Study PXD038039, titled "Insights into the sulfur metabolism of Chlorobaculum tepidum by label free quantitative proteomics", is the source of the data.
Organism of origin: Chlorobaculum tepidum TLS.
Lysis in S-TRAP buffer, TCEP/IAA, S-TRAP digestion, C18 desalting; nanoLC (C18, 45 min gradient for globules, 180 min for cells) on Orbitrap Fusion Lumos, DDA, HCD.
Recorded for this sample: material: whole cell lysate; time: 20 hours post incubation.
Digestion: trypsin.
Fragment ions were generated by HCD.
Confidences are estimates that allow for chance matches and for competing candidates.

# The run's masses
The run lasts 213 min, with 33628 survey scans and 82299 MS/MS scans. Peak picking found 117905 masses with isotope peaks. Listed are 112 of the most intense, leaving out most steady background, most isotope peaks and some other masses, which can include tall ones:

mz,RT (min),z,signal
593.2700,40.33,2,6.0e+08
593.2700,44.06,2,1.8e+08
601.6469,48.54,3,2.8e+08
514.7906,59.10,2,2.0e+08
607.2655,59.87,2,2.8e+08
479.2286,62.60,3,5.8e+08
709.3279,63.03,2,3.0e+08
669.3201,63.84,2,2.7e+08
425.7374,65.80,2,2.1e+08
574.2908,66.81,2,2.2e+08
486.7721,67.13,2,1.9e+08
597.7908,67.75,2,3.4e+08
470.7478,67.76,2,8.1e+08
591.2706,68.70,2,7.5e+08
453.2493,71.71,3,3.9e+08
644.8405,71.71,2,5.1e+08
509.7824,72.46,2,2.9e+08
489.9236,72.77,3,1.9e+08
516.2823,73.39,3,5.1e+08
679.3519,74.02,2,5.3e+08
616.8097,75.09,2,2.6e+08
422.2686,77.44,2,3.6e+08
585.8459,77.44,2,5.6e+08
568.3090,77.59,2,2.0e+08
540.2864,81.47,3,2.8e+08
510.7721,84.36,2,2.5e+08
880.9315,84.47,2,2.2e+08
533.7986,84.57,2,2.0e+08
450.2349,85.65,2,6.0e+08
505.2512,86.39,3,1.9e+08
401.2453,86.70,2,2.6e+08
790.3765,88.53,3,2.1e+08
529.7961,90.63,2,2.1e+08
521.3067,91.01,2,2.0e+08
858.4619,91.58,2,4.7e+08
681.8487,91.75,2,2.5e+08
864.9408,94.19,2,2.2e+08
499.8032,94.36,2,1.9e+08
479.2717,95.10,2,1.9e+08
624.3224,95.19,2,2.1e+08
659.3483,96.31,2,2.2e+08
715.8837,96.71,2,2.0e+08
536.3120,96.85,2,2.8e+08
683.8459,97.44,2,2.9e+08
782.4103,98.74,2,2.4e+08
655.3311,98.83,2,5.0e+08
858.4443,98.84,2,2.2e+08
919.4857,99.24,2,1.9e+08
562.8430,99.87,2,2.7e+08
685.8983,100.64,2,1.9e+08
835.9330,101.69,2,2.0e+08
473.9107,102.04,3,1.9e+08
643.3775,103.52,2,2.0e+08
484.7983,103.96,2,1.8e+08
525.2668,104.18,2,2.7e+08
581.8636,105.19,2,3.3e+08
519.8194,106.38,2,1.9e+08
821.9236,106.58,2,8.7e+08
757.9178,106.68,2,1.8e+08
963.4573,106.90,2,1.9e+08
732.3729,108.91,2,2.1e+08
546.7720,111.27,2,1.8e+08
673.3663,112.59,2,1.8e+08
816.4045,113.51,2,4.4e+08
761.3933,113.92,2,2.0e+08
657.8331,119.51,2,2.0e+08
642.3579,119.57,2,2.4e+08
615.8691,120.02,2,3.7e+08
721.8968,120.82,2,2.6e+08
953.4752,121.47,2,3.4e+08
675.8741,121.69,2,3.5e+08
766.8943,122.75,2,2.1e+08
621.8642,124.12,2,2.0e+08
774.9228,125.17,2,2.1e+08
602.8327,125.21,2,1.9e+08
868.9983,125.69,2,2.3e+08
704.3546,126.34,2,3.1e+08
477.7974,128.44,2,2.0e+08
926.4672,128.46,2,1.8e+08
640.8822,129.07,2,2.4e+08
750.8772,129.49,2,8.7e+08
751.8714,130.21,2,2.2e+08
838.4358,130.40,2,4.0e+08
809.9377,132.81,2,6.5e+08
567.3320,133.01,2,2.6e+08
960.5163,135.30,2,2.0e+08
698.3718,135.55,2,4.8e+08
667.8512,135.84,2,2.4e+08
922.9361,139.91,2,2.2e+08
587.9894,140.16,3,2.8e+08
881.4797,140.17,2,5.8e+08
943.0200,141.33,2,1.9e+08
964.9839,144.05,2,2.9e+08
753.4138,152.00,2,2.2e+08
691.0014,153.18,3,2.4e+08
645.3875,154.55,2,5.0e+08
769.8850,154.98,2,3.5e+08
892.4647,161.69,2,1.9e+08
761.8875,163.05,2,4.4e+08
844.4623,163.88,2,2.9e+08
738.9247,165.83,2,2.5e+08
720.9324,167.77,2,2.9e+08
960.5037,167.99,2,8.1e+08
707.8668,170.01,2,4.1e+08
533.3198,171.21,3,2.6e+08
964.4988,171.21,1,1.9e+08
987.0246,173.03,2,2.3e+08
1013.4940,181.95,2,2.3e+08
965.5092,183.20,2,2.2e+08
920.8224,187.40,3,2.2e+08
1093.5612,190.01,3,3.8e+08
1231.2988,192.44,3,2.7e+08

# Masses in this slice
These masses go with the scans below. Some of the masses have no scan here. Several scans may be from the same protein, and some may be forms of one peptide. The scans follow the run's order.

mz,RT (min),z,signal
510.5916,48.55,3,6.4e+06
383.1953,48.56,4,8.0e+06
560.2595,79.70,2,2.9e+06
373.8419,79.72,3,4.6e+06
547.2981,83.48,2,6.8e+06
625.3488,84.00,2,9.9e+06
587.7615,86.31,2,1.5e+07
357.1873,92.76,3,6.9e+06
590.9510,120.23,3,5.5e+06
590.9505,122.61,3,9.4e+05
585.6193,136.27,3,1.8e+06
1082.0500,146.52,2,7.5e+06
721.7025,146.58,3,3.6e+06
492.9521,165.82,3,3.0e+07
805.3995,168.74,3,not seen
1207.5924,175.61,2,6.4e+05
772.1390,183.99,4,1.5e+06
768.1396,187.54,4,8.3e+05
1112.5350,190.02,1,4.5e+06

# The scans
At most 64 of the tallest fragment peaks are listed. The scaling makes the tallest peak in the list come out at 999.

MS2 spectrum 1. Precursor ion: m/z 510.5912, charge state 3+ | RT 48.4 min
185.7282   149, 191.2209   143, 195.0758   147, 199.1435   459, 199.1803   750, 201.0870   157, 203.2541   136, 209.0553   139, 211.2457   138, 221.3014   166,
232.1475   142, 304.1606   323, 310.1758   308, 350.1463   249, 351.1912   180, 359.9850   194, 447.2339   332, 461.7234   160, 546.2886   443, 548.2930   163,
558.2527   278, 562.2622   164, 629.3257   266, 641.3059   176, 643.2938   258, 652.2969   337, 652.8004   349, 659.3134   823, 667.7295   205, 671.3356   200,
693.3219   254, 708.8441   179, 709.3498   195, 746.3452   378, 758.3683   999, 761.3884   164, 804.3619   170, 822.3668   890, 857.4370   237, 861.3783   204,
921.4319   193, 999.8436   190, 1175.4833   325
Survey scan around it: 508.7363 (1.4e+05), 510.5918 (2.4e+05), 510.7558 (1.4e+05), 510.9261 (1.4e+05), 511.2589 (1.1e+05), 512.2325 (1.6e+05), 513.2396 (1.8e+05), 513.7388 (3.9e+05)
Labelled peaks: {"199.18": "a2", "310.18": "y2", "350.15": "PDH internal", "447.23": "y3", "562.26": "y4", "641.31": "y5-H2O", "643.29": "y11-H2O^2", "652.30": "y11^2", "652.80": "y11^2 13C", "659.31": "y5", "708.84": "y12^2", "709.35": "y12^2 13C", "746.35": "y6", "861.38": "y7", "1175.48": "y10"}
Match: ILKAENDSPDHYK
Estimated probability: 0.99
Protein: Hydrolase, haloacid dehalogenase-like family (CT1315, Q8KCU5)
Further peaks fit a co-eluting peptide: VVEM(ox)IEER, 2+, precursor 510.76. Ions: b2 199.14, y2 304.16, y4 546.29, y5 693.32, y6 822.37, y7 921.43

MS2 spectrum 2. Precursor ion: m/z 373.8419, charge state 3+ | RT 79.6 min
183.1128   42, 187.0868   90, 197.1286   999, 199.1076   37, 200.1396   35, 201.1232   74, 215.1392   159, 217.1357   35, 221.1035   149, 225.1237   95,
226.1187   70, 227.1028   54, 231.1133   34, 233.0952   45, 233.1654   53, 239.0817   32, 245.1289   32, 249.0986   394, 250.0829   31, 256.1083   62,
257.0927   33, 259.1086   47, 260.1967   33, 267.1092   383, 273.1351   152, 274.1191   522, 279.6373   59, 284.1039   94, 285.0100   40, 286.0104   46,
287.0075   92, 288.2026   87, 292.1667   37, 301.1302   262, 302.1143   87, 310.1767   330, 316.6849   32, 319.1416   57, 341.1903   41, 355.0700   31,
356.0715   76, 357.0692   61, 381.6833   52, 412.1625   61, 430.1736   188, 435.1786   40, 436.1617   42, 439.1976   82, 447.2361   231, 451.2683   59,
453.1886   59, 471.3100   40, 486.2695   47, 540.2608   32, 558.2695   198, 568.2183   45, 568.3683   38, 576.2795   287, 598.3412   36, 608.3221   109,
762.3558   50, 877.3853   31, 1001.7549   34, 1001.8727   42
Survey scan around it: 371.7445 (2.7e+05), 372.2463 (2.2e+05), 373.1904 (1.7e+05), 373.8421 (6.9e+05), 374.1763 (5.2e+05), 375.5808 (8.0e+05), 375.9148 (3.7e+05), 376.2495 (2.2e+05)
Labelled peaks: {"215.14": "a2", "225.12": "b2-H2O", "279.64": "y4-H2O^2", "292.17": "y2-H2O", "310.18": "y2", "381.68": "y5^2", "412.16": "EHY-H2O internal", "430.17": "EHY internal", "435.18": "WEH-H2O internal", "439.20": "y6^2", "447.24": "y3", "453.19": "WEH internal", "558.27": "y4-H2O", "568.22": "DWEH internal", "576.28": "y4", "762.36": "y5", "877.39": "y6"}
Match: ELDWEHYK
Estimated probability: 0.99
Protein: Hydrolase, haloacid dehalogenase-like family (CT1315, Q8KCU5)

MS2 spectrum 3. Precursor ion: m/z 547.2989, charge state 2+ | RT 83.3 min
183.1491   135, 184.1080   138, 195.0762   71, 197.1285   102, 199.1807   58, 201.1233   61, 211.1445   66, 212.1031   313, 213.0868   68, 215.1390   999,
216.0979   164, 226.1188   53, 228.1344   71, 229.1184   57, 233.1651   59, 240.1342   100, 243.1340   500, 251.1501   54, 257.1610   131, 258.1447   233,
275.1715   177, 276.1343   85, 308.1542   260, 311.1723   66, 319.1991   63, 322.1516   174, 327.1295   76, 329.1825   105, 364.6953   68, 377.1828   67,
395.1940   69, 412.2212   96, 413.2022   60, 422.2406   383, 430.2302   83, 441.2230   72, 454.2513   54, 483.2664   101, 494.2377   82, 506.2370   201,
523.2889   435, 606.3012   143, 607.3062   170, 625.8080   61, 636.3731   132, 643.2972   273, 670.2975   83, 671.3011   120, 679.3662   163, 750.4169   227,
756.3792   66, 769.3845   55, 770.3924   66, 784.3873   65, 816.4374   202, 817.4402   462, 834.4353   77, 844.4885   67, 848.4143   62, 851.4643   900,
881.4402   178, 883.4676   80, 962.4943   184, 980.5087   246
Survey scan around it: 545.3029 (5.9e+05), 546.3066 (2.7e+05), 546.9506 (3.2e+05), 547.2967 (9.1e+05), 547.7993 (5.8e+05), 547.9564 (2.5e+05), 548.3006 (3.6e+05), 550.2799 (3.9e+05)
Labelled peaks: {"215.14": "a2", "216.10": "TN internal", "228.13": "NL internal", "243.13": "b2", "257.16": "y2-H2O", "258.14": "y2-NH3", "275.17": "y2", "276.13": "FQ internal", "311.17": "TNL-H2O internal", "329.18": "TNL internal", "377.18": "TFQ internal", "422.24": "y3", "430.23": "TNLT internal", "523.29": "y4", "636.37": "y5", "750.42": "y6", "834.44": "y7-NH3", "851.46": "y7", "962.49": "y8-H2O", "980.51": "y8"}
Match: LETNLTFQK
Estimated probability: 0.99
Protein: Hydrolase, haloacid dehalogenase-like family (CT1315, Q8KCU5)

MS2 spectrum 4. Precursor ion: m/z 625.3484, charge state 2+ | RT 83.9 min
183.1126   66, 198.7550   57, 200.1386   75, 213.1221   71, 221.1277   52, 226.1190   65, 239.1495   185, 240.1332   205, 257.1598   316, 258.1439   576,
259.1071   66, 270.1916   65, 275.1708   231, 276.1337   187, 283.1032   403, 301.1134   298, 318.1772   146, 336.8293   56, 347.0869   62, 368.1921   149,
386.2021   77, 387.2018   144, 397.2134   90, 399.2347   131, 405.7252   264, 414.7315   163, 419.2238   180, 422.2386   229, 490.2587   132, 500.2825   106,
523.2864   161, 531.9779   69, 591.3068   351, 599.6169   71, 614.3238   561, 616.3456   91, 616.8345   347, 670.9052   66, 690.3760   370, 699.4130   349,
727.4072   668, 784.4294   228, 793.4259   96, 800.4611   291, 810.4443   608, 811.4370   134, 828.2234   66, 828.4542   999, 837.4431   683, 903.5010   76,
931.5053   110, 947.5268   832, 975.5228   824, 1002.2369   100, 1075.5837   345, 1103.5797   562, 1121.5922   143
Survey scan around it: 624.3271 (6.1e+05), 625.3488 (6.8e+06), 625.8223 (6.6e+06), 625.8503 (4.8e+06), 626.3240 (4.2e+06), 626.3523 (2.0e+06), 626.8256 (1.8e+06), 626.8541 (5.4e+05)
Against scan 3, this peptide measures about 156.10 Da heavier. Recurring here: that scan's y2, y3 and y4. Moved by the same mass: scan 3's b2 to 399.23 (b3 here).
Labelled peaks: {"257.16": "y2-H2O", "258.14": "y2-NH3", "270.19": "b2", "275.17": "y2", "276.13": "FQ internal", "399.23": "b3", "405.73": "b7-H2O^2", "414.73": "b7^2", "422.24": "y3", "500.28": "b4", "523.29": "y4", "614.32": "b5", "616.35": "precursor-H2O^2", "616.83": "precursor-NH3^2", "699.41": "a6", "727.41": "b6", "800.46": "a7", "810.44": "b7-H2O", "828.45": "b7", "947.53": "a8", "975.52": "b8", "1075.58": "y9-H2O", "1103.58": "b9"}
Match: RLETNLTFQK
Estimated probability: 0.99
Protein: Hydrolase, haloacid dehalogenase-like family (CT1315, Q8KCU5)
Further peaks fit a co-eluting peptide: EGNIFVTATGNK, 2+, precursor 625.82. Ions: b3 301.11, y3 318.18, y4 419.22, y5 490.26, y6 591.31, y7 690.38, y8 837.44, y11 1121.59

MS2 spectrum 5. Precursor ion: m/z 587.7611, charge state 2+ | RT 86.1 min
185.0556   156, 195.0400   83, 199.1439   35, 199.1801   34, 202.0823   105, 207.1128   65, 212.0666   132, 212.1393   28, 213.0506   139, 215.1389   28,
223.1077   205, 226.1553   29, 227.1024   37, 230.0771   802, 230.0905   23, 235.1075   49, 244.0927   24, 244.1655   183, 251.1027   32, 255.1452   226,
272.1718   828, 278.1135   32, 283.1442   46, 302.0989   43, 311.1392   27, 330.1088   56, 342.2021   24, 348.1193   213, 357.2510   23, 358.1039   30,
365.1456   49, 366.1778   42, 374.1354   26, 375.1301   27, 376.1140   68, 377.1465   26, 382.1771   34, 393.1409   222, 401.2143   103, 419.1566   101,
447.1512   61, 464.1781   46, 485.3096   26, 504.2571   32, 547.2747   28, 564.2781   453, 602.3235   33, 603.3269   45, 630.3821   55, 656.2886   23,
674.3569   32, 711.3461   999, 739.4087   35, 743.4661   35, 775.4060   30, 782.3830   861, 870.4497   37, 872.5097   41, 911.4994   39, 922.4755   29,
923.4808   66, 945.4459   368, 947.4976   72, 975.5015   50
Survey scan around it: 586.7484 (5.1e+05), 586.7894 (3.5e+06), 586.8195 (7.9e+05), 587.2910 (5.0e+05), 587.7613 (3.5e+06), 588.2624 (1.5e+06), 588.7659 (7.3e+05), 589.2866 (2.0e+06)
Labelled peaks: {"202.08": "a2", "207.11": "YA-CO internal", "212.07": "b2-H2O", "213.05": "b2-NH3", "227.10": "EP internal", "230.08": "b2", "235.11": "YA internal", "255.15": "y2-NH3", "272.17": "y2", "278.11": "NY internal", "283.14": "FY-CO internal", "311.14": "FY internal", "365.15": "a3", "375.13": "b3-H2O", "376.11": "b3-NH3", "382.18": "YAF internal", "393.14": "b3", "401.21": "y3", "447.15": "b4-NH3", "464.18": "b4", "564.28": "y4", "711.35": "y5", "782.38": "y6", "945.45": "y7"}
Match: DNYAFYEPR
Estimated probability: 0.99
Protein: Hydrolase, haloacid dehalogenase-like family (CT1315, Q8KCU5)

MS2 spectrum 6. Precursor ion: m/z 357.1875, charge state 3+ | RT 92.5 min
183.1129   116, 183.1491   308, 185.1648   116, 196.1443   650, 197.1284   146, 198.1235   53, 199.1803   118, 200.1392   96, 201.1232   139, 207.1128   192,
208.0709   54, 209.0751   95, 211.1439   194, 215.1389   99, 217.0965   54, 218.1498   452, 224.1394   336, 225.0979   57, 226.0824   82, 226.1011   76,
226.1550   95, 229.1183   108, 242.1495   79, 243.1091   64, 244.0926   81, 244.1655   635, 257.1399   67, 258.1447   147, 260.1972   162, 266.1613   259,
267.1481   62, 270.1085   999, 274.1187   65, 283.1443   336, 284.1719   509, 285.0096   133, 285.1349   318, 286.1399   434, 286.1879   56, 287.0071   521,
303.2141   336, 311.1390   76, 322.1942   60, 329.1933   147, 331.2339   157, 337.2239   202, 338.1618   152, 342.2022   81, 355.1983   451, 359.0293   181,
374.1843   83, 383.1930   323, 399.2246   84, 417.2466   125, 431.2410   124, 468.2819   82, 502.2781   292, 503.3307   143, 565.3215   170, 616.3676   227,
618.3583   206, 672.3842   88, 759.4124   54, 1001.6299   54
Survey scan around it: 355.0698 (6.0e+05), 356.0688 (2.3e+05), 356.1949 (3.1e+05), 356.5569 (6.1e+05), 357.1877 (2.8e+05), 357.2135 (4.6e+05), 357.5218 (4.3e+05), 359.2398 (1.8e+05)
Labelled peaks: {"266.16": "y2-H2O", "267.15": "y2-NH3", "283.14": "a2", "284.17": "y2", "311.14": "b2", "431.24": "y3", "502.28": "y4", "672.38": "y6", "759.41": "y7"}
Match: YFSGIAFHK
Estimated probability: 0.90
Protein: Hydrolase, haloacid dehalogenase-like family (CT1315, Q8KCU5)

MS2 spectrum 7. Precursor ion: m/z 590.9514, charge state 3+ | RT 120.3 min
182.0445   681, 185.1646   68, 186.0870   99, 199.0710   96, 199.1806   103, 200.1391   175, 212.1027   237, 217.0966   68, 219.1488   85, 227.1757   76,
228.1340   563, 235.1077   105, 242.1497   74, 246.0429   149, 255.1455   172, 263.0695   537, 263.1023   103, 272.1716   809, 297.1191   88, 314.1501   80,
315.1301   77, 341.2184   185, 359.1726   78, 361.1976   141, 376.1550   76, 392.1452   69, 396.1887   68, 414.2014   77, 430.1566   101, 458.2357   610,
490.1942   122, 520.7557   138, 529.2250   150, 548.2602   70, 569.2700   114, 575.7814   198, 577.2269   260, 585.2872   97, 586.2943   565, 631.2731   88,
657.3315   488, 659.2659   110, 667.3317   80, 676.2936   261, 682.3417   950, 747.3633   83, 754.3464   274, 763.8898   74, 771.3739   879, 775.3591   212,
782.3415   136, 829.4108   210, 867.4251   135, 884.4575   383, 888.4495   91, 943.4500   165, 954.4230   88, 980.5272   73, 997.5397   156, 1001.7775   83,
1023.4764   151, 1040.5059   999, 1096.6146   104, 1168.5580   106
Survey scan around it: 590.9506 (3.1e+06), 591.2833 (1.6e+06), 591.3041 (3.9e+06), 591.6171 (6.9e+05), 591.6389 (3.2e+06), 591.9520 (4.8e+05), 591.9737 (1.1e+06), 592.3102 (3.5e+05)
Labelled peaks: {"199.07": "b2-CH4SO", "263.07": "b2", "341.22": "LNI internal", "359.17": "PNF internal", "361.20": "y2", "376.16": "b3", "490.19": "b4", "520.76": "y8^2", "575.78": "y9-H2O^2", "585.29": "y4", "682.34": "y5", "829.41": "y6", "943.45": "y7", "1023.48": "y8-NH3", "1040.51": "y8", "1168.56": "y9"}
Match: DM(ox)LNIQPNFPSHWR
Estimated probability: 0.99
Protein: Hydrolase, haloacid dehalogenase-like family (CT1315, Q8KCU5)

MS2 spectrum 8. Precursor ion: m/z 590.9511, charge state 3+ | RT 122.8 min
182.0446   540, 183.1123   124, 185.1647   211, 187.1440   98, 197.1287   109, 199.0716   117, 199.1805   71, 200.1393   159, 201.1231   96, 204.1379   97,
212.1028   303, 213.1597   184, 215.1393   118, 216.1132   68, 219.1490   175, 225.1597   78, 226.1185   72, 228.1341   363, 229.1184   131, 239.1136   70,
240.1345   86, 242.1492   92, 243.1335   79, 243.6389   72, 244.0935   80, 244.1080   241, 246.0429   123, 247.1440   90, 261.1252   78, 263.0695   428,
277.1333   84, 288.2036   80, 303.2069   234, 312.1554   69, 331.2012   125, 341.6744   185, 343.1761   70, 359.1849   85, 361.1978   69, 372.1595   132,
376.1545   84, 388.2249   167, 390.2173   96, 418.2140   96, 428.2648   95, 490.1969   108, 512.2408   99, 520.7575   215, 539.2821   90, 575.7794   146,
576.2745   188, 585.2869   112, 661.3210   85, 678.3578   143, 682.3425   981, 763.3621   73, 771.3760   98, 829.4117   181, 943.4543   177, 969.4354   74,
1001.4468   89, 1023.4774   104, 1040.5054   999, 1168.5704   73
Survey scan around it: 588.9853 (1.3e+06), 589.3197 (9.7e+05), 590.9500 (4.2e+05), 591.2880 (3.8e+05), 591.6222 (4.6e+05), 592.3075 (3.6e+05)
Same precursor as scan 7, but 2 min later. The peaks in common include scan 7's y2, y4, y5, y6, y7, y8, y8^2 and y9.
Labelled peaks: {"199.07": "b2-CH4SO", "200.14": "LN-CO internal", "212.10": "PN internal", "226.12": "QP internal", "228.13": "LN internal", "242.15": "IQ internal", "261.13": "M(ox)L internal", "263.07": "b2", "312.16": "b3-CH4SO", "341.67": "y5^2", "361.20": "y2", "376.15": "b3", "490.20": "b4", "512.24": "y8-NH3^2", "520.76": "y8^2", "539.28": "b5-CH4SO", "575.78": "y9-H2O^2", "576.27": "y9-NH3^2", "585.29": "y4", "682.34": "y5", "829.41": "y6", "943.45": "y7", "1023.48": "y8-NH3", "1040.51": "y8", "1168.57": "y9"}
Match: DM(ox)LNIQPNFPSHWR
Estimated probability: 0.99
Protein: Hydrolase, haloacid dehalogenase-like family (CT1315, Q8KCU5)

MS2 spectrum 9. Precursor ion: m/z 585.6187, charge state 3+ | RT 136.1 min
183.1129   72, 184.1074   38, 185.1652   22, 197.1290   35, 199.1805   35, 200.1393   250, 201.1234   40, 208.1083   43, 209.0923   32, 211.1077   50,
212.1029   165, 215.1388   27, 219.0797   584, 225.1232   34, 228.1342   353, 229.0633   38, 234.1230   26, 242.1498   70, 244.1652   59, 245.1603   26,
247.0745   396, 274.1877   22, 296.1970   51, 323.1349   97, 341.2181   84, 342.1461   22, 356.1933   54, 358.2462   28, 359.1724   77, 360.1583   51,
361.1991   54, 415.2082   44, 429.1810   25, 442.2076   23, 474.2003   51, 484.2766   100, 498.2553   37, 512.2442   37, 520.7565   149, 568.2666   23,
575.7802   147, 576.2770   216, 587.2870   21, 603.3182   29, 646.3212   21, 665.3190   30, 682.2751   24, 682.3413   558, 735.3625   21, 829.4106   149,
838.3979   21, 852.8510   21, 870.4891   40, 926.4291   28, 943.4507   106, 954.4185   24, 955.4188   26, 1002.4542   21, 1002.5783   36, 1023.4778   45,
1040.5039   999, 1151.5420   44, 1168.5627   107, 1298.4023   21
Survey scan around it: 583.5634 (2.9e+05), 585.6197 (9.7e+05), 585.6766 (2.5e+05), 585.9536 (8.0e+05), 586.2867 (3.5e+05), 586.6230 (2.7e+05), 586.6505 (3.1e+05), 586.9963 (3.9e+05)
Relative to scan 8, the neutral mass is about 16.00 Da lighter. Shared peaks include scan 8's y2, y5, y6, y7, y8, y8^2 and y9. Moved by the same mass: scan 8's b2 to 247.07, b3 to 360.16, b4 to 474.20.
Labelled peaks: {"184.11": "PN-CO internal", "200.14": "LN-CO internal", "212.10": "PN internal", "219.08": "a2", "228.13": "LN internal", "229.06": "b2-H2O", "242.15": "IQ internal", "247.07": "b2", "341.22": "LNI internal", "342.15": "b3-H2O", "356.19": "NIQ internal", "359.17": "MLN internal", "360.16": "b3", "361.20": "y2", "415.21": "y6^2", "474.20": "b4", "498.26": "y3", "512.24": "y8-NH3^2", "520.76": "y8^2", "568.27": "y4-NH3", "575.78": "y9-H2O^2", "576.28": "y9-NH3^2", "587.29": "b5", "665.32": "y5-NH3", "682.34": "y5", "829.41": "y6", "943.45": "y7", "1023.48": "y8-NH3", "1040.50": "y8", "1151.54": "y9-NH3", "1168.56": "y9"}
Match: DMLNIQPNFPSHWR
Estimated probability: 0.99
Protein: Hydrolase, haloacid dehalogenase-like family (CT1315, Q8KCU5)

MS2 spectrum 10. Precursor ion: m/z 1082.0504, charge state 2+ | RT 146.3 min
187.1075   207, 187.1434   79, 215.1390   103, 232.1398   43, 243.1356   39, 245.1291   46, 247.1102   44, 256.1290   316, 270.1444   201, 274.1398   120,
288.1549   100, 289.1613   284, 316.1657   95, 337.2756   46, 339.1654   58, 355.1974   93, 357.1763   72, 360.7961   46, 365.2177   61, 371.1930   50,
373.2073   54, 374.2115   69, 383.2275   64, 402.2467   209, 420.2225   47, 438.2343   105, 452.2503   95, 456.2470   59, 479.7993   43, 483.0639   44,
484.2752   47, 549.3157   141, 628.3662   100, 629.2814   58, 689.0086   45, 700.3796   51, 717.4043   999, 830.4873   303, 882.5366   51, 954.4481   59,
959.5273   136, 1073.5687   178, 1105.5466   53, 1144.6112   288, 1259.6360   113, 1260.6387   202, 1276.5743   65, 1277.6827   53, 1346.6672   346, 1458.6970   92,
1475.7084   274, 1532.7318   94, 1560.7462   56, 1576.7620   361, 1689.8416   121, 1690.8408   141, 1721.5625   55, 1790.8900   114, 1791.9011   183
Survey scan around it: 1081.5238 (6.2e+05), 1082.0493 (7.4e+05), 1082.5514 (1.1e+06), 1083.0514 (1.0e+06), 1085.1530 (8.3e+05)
Labelled peaks: {"187.11": "b2", "187.14": "TL-CO internal", "215.14": "TL internal", "232.14": "y2", "243.14": "EL internal", "256.13": "b3-H2O", "270.14": "SVT-H2O internal", "274.14": "b3", "288.15": "SVT internal", "289.16": "y3", "316.17": "PAF internal", "339.17": "NEL-H2O internal", "355.20": "b4-H2O", "357.18": "NEL internal", "373.21": "b4", "402.25": "y4", "456.25": "b5-H2O", "549.32": "y5", "700.38": "y7-NH3", "717.40": "y7", "830.49": "y8", "959.53": "y9", "1073.57": "y10", "1144.61": "y11", "1259.64": "y12", "1346.67": "y13", "1458.70": "y14-NH3", "1475.71": "y14", "1576.76": "y15", "1689.84": "y16", "1690.84": "y16 13C", "1790.89": "y17", "1791.90": "y17 13C"}
Match: SVSVTLTESDANELPAFIGGR
Estimated probability: 0.99
Protein: Hydrolase, haloacid dehalogenase-like family (CT1315, Q8KCU5)

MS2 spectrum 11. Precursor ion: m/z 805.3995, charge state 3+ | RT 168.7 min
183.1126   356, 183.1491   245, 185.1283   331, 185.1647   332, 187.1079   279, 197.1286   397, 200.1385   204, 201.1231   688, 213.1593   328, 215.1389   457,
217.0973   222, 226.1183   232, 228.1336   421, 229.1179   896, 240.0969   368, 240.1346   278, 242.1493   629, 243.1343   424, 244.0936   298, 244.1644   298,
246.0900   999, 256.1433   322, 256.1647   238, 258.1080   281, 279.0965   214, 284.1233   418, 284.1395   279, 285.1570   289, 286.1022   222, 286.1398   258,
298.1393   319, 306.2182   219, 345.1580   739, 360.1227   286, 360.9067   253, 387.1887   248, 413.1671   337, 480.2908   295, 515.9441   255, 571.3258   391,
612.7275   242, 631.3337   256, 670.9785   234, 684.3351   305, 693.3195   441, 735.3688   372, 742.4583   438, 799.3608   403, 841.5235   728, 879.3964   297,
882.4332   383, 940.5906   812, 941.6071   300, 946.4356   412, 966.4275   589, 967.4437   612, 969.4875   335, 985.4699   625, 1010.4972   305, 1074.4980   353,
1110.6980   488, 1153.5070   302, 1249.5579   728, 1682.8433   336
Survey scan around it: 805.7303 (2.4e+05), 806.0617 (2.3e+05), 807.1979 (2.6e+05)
Labelled peaks: {"246.09": "b2", "345.16": "b3", "571.33": "b5", "684.34": "y6", "735.37": "y7-CH4SO", "799.36": "y7", "882.43": "y8-CH4SO", "946.44": "y8", "985.47": "b9", "1010.50": "y9-CH4SO", "1074.50": "y9"}
Match: MNVLIDQNGILEQFDGYM(ox)GLK
Estimated probability: 0.90
Protein: Hydrolase, haloacid dehalogenase-like family (CT1315, Q8KCU5)
Further peaks fit a co-eluting peptide: IDMPWSWWSDASK, 2+, precursor 804.86. Ions: b2 229.12, y6 693.32, y7 879.40, y8 966.43, y10 1249.56

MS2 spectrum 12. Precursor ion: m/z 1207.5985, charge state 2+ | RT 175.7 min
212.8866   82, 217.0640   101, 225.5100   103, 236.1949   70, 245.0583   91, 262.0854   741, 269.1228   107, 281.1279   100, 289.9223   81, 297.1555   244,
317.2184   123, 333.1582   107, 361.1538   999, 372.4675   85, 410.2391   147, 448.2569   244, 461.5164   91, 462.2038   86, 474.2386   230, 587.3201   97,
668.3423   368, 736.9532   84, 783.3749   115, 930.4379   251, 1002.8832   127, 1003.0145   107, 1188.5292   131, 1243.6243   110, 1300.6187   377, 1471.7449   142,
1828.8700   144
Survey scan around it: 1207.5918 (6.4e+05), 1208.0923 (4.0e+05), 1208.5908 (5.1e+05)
Labelled peaks: {"245.06": "b2-NH3", "262.09": "b2", "297.16": "b3-CH4SO", "317.22": "y3", "333.16": "a3", "361.15": "b3", "410.24": "b4-CH4SO", "448.26": "y4", "474.24": "b4", "587.32": "b5", "668.34": "y6", "783.37": "y7", "930.44": "y8", "1300.62": "y11"}
Match: M(ox)NVLIDQNGILEQFDGYMGLK
Estimated probability: 0.90
Protein: Hydrolase, haloacid dehalogenase-like family (CT1315, Q8KCU5)

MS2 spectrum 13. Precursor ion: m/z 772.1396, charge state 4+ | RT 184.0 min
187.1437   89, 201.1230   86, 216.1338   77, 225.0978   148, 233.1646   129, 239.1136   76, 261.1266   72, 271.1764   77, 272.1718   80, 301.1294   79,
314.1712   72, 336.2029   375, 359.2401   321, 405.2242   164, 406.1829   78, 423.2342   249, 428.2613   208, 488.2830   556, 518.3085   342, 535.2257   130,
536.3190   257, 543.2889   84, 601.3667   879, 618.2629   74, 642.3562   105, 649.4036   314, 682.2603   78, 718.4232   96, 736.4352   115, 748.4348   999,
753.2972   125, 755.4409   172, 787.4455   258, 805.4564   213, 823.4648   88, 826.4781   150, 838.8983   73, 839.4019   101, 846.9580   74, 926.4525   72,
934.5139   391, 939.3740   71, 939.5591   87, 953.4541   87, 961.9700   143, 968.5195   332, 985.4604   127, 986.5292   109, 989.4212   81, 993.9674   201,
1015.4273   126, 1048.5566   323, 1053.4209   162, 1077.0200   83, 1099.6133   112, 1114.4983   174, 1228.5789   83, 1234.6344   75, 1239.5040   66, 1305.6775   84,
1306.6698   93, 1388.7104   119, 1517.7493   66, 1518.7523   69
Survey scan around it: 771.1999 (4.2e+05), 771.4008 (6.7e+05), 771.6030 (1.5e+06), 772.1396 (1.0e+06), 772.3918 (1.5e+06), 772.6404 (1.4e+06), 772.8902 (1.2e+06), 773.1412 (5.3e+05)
Labelled peaks: {"201.12": "SI internal", "225.10": "HS internal", "271.18": "y2-NH3", "301.13": "WN internal", "314.17": "IEA internal", "336.20": "b3", "359.24": "y3", "405.22": "b4-H2O", "406.18": "PNGH internal", "423.23": "b4", "488.28": "y4", "518.31": "b5-H2O", "535.23": "PNGHE internal", "536.32": "b5", "601.37": "y5", "649.40": "b6", "682.26": "PNGHEM(ox) internal", "718.42": "b7-H2O", "736.44": "b7", "748.43": "y6", "805.46": "b8-H2O", "823.46": "b8", "926.45": "b17^2", "934.51": "y7", "961.97": "y16-CH4SO^2", "968.52": "b9-H2O", "985.46": "y16-NH3^2", "986.53": "b9", "993.97": "y16^2", "1048.56": "y8", "1099.61": "b10", "1234.63": "y9", "1305.68": "y10", "1306.67": "y10 13C", "1388.71": "y11-CH4SO", "1517.75": "y12-CH4SO", "1518.75": "y12-CH4SO 13C"}
Match: VVHSIISSYLPNGHEM(ox)AWNWFIEALR
Estimated probability: 0.99
Protein: Hydrolase, haloacid dehalogenase-like family (CT1315, Q8KCU5)
Further peaks fit a co-eluting peptide: HTPMQDTFGVIM(ox)LALVDGVPR, 3+, precursor 771.73. Ions: b2 239.11, y2 272.17, y4 428.26, y5 543.29, y6 642.36, y7 755.44, y8 826.48, y9 939.56, b9 1015.43, b10 1114.50

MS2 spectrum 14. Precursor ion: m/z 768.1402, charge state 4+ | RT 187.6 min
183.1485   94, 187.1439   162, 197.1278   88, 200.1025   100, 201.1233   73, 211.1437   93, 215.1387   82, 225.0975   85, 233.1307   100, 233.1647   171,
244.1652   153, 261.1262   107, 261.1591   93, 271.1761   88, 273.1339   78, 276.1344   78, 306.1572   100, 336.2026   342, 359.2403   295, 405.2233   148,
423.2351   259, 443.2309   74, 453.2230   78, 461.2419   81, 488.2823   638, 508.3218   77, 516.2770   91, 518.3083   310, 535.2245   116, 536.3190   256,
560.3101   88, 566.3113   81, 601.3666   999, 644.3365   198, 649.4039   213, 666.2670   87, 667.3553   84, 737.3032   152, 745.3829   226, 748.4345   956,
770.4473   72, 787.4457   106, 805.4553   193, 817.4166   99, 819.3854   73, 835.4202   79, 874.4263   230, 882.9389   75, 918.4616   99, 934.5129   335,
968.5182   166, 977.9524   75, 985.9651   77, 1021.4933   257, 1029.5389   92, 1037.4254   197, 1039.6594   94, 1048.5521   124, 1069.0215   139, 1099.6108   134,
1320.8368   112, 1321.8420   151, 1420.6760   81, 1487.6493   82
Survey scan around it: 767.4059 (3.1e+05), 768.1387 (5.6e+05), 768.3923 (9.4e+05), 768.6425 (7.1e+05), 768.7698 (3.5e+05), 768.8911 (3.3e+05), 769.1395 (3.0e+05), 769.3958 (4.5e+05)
Relative to scan 13, this peptide measures about 16.00 Da lighter. The peaks in common include that scan's b6, b10, y3, y4, y5, y6, y7 and y8. Moved by the same mass, divided by the ion's charge: scan 13's b17^2 to 918.46, y16^2 to 985.97.
Labelled peaks: {"183.15": "LP-CO internal", "201.12": "SI internal", "211.14": "LP internal", "225.10": "HS internal", "233.16": "FI-CO internal", "261.16": "FI internal", "271.18": "y2-NH3", "336.20": "b3", "359.24": "y3", "405.22": "b4-H2O", "423.24": "b4", "461.24": "SYLP internal", "488.28": "y4", "508.32": "a5", "518.31": "b5-H2O", "535.22": "PNGHE internal", "536.32": "b5", "601.37": "y5", "644.34": "y10-H2O^2", "649.40": "b6", "666.27": "PNGHEM internal", "748.43": "y6", "805.46": "b8-H2O", "817.42": "b15^2", "874.43": "b16-NH3^2", "882.94": "b16^2", "918.46": "b17^2", "934.51": "y7", "968.52": "b9-H2O", "985.97": "y16^2", "1048.55": "y8", "1099.61": "b10"}
Match: VVHSIISSYLPNGHEMAWNWFIEALR
Estimated probability: 0.99
Protein: Hydrolase, haloacid dehalogenase-like family (CT1315, Q8KCU5)

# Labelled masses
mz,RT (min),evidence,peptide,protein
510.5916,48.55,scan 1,ILKAENDSPDHYK,"Hydrolase, haloacid dehalogenase-like family (Q8KCU5)"
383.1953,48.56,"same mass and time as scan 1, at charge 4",ILKAENDSPDHYK,"Hydrolase, haloacid dehalogenase-like family (Q8KCU5)"
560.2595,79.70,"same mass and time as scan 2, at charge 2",ELDWEHYK,"Hydrolase, haloacid dehalogenase-like family (Q8KCU5)"
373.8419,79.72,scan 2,ELDWEHYK,"Hydrolase, haloacid dehalogenase-like family (Q8KCU5)"
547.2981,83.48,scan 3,LETNLTFQK,"Hydrolase, haloacid dehalogenase-like family (Q8KCU5)"
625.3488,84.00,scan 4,RLETNLTFQK,"Hydrolase, haloacid dehalogenase-like family (Q8KCU5)"
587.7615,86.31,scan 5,DNYAFYEPR,"Hydrolase, haloacid dehalogenase-like family (Q8KCU5)"
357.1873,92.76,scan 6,YFSGIAFHK,"Hydrolase, haloacid dehalogenase-like family (Q8KCU5)"
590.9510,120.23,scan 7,DM(ox)LNIQPNFPSHWR,"Hydrolase, haloacid dehalogenase-like family (Q8KCU5)"
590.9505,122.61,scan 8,DM(ox)LNIQPNFPSHWR,"Hydrolase, haloacid dehalogenase-like family (Q8KCU5)"
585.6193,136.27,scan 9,DMLNIQPNFPSHWR,"Hydrolase, haloacid dehalogenase-like family (Q8KCU5)"
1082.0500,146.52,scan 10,SVSVTLTESDANELPAFIGGR,"Hydrolase, haloacid dehalogenase-like family (Q8KCU5)"
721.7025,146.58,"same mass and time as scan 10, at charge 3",SVSVTLTESDANELPAFIGGR,"Hydrolase, haloacid dehalogenase-like family (Q8KCU5)"
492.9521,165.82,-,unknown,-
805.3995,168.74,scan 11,MNVLIDQNGILEQFDGYM(ox)GLK,"Hydrolase, haloacid dehalogenase-like family (Q8KCU5)"
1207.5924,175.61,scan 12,M(ox)NVLIDQNGILEQFDGYMGLK,"Hydrolase, haloacid dehalogenase-like family (Q8KCU5)"
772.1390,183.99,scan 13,VVHSIISSYLPNGHEM(ox)AWNWFIEALR,"Hydrolase, haloacid dehalogenase-like family (Q8KCU5)"
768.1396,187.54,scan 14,VVHSIISSYLPNGHEMAWNWFIEALR,"Hydrolase, haloacid dehalogenase-like family (Q8KCU5)"
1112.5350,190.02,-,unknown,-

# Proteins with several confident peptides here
- Scans 1, 2, 3, 4, 5, 6, 7, 8, 9, 10, 11, 12, 13 and 14: 10 peptides of Hydrolase, haloacid dehalogenase-like family (CT1315, Q8KCU5). These scans cover residues 815-843, 855-867, 906-914, 924-949, 979-1011 and 1022-1042 of its 1057 residues.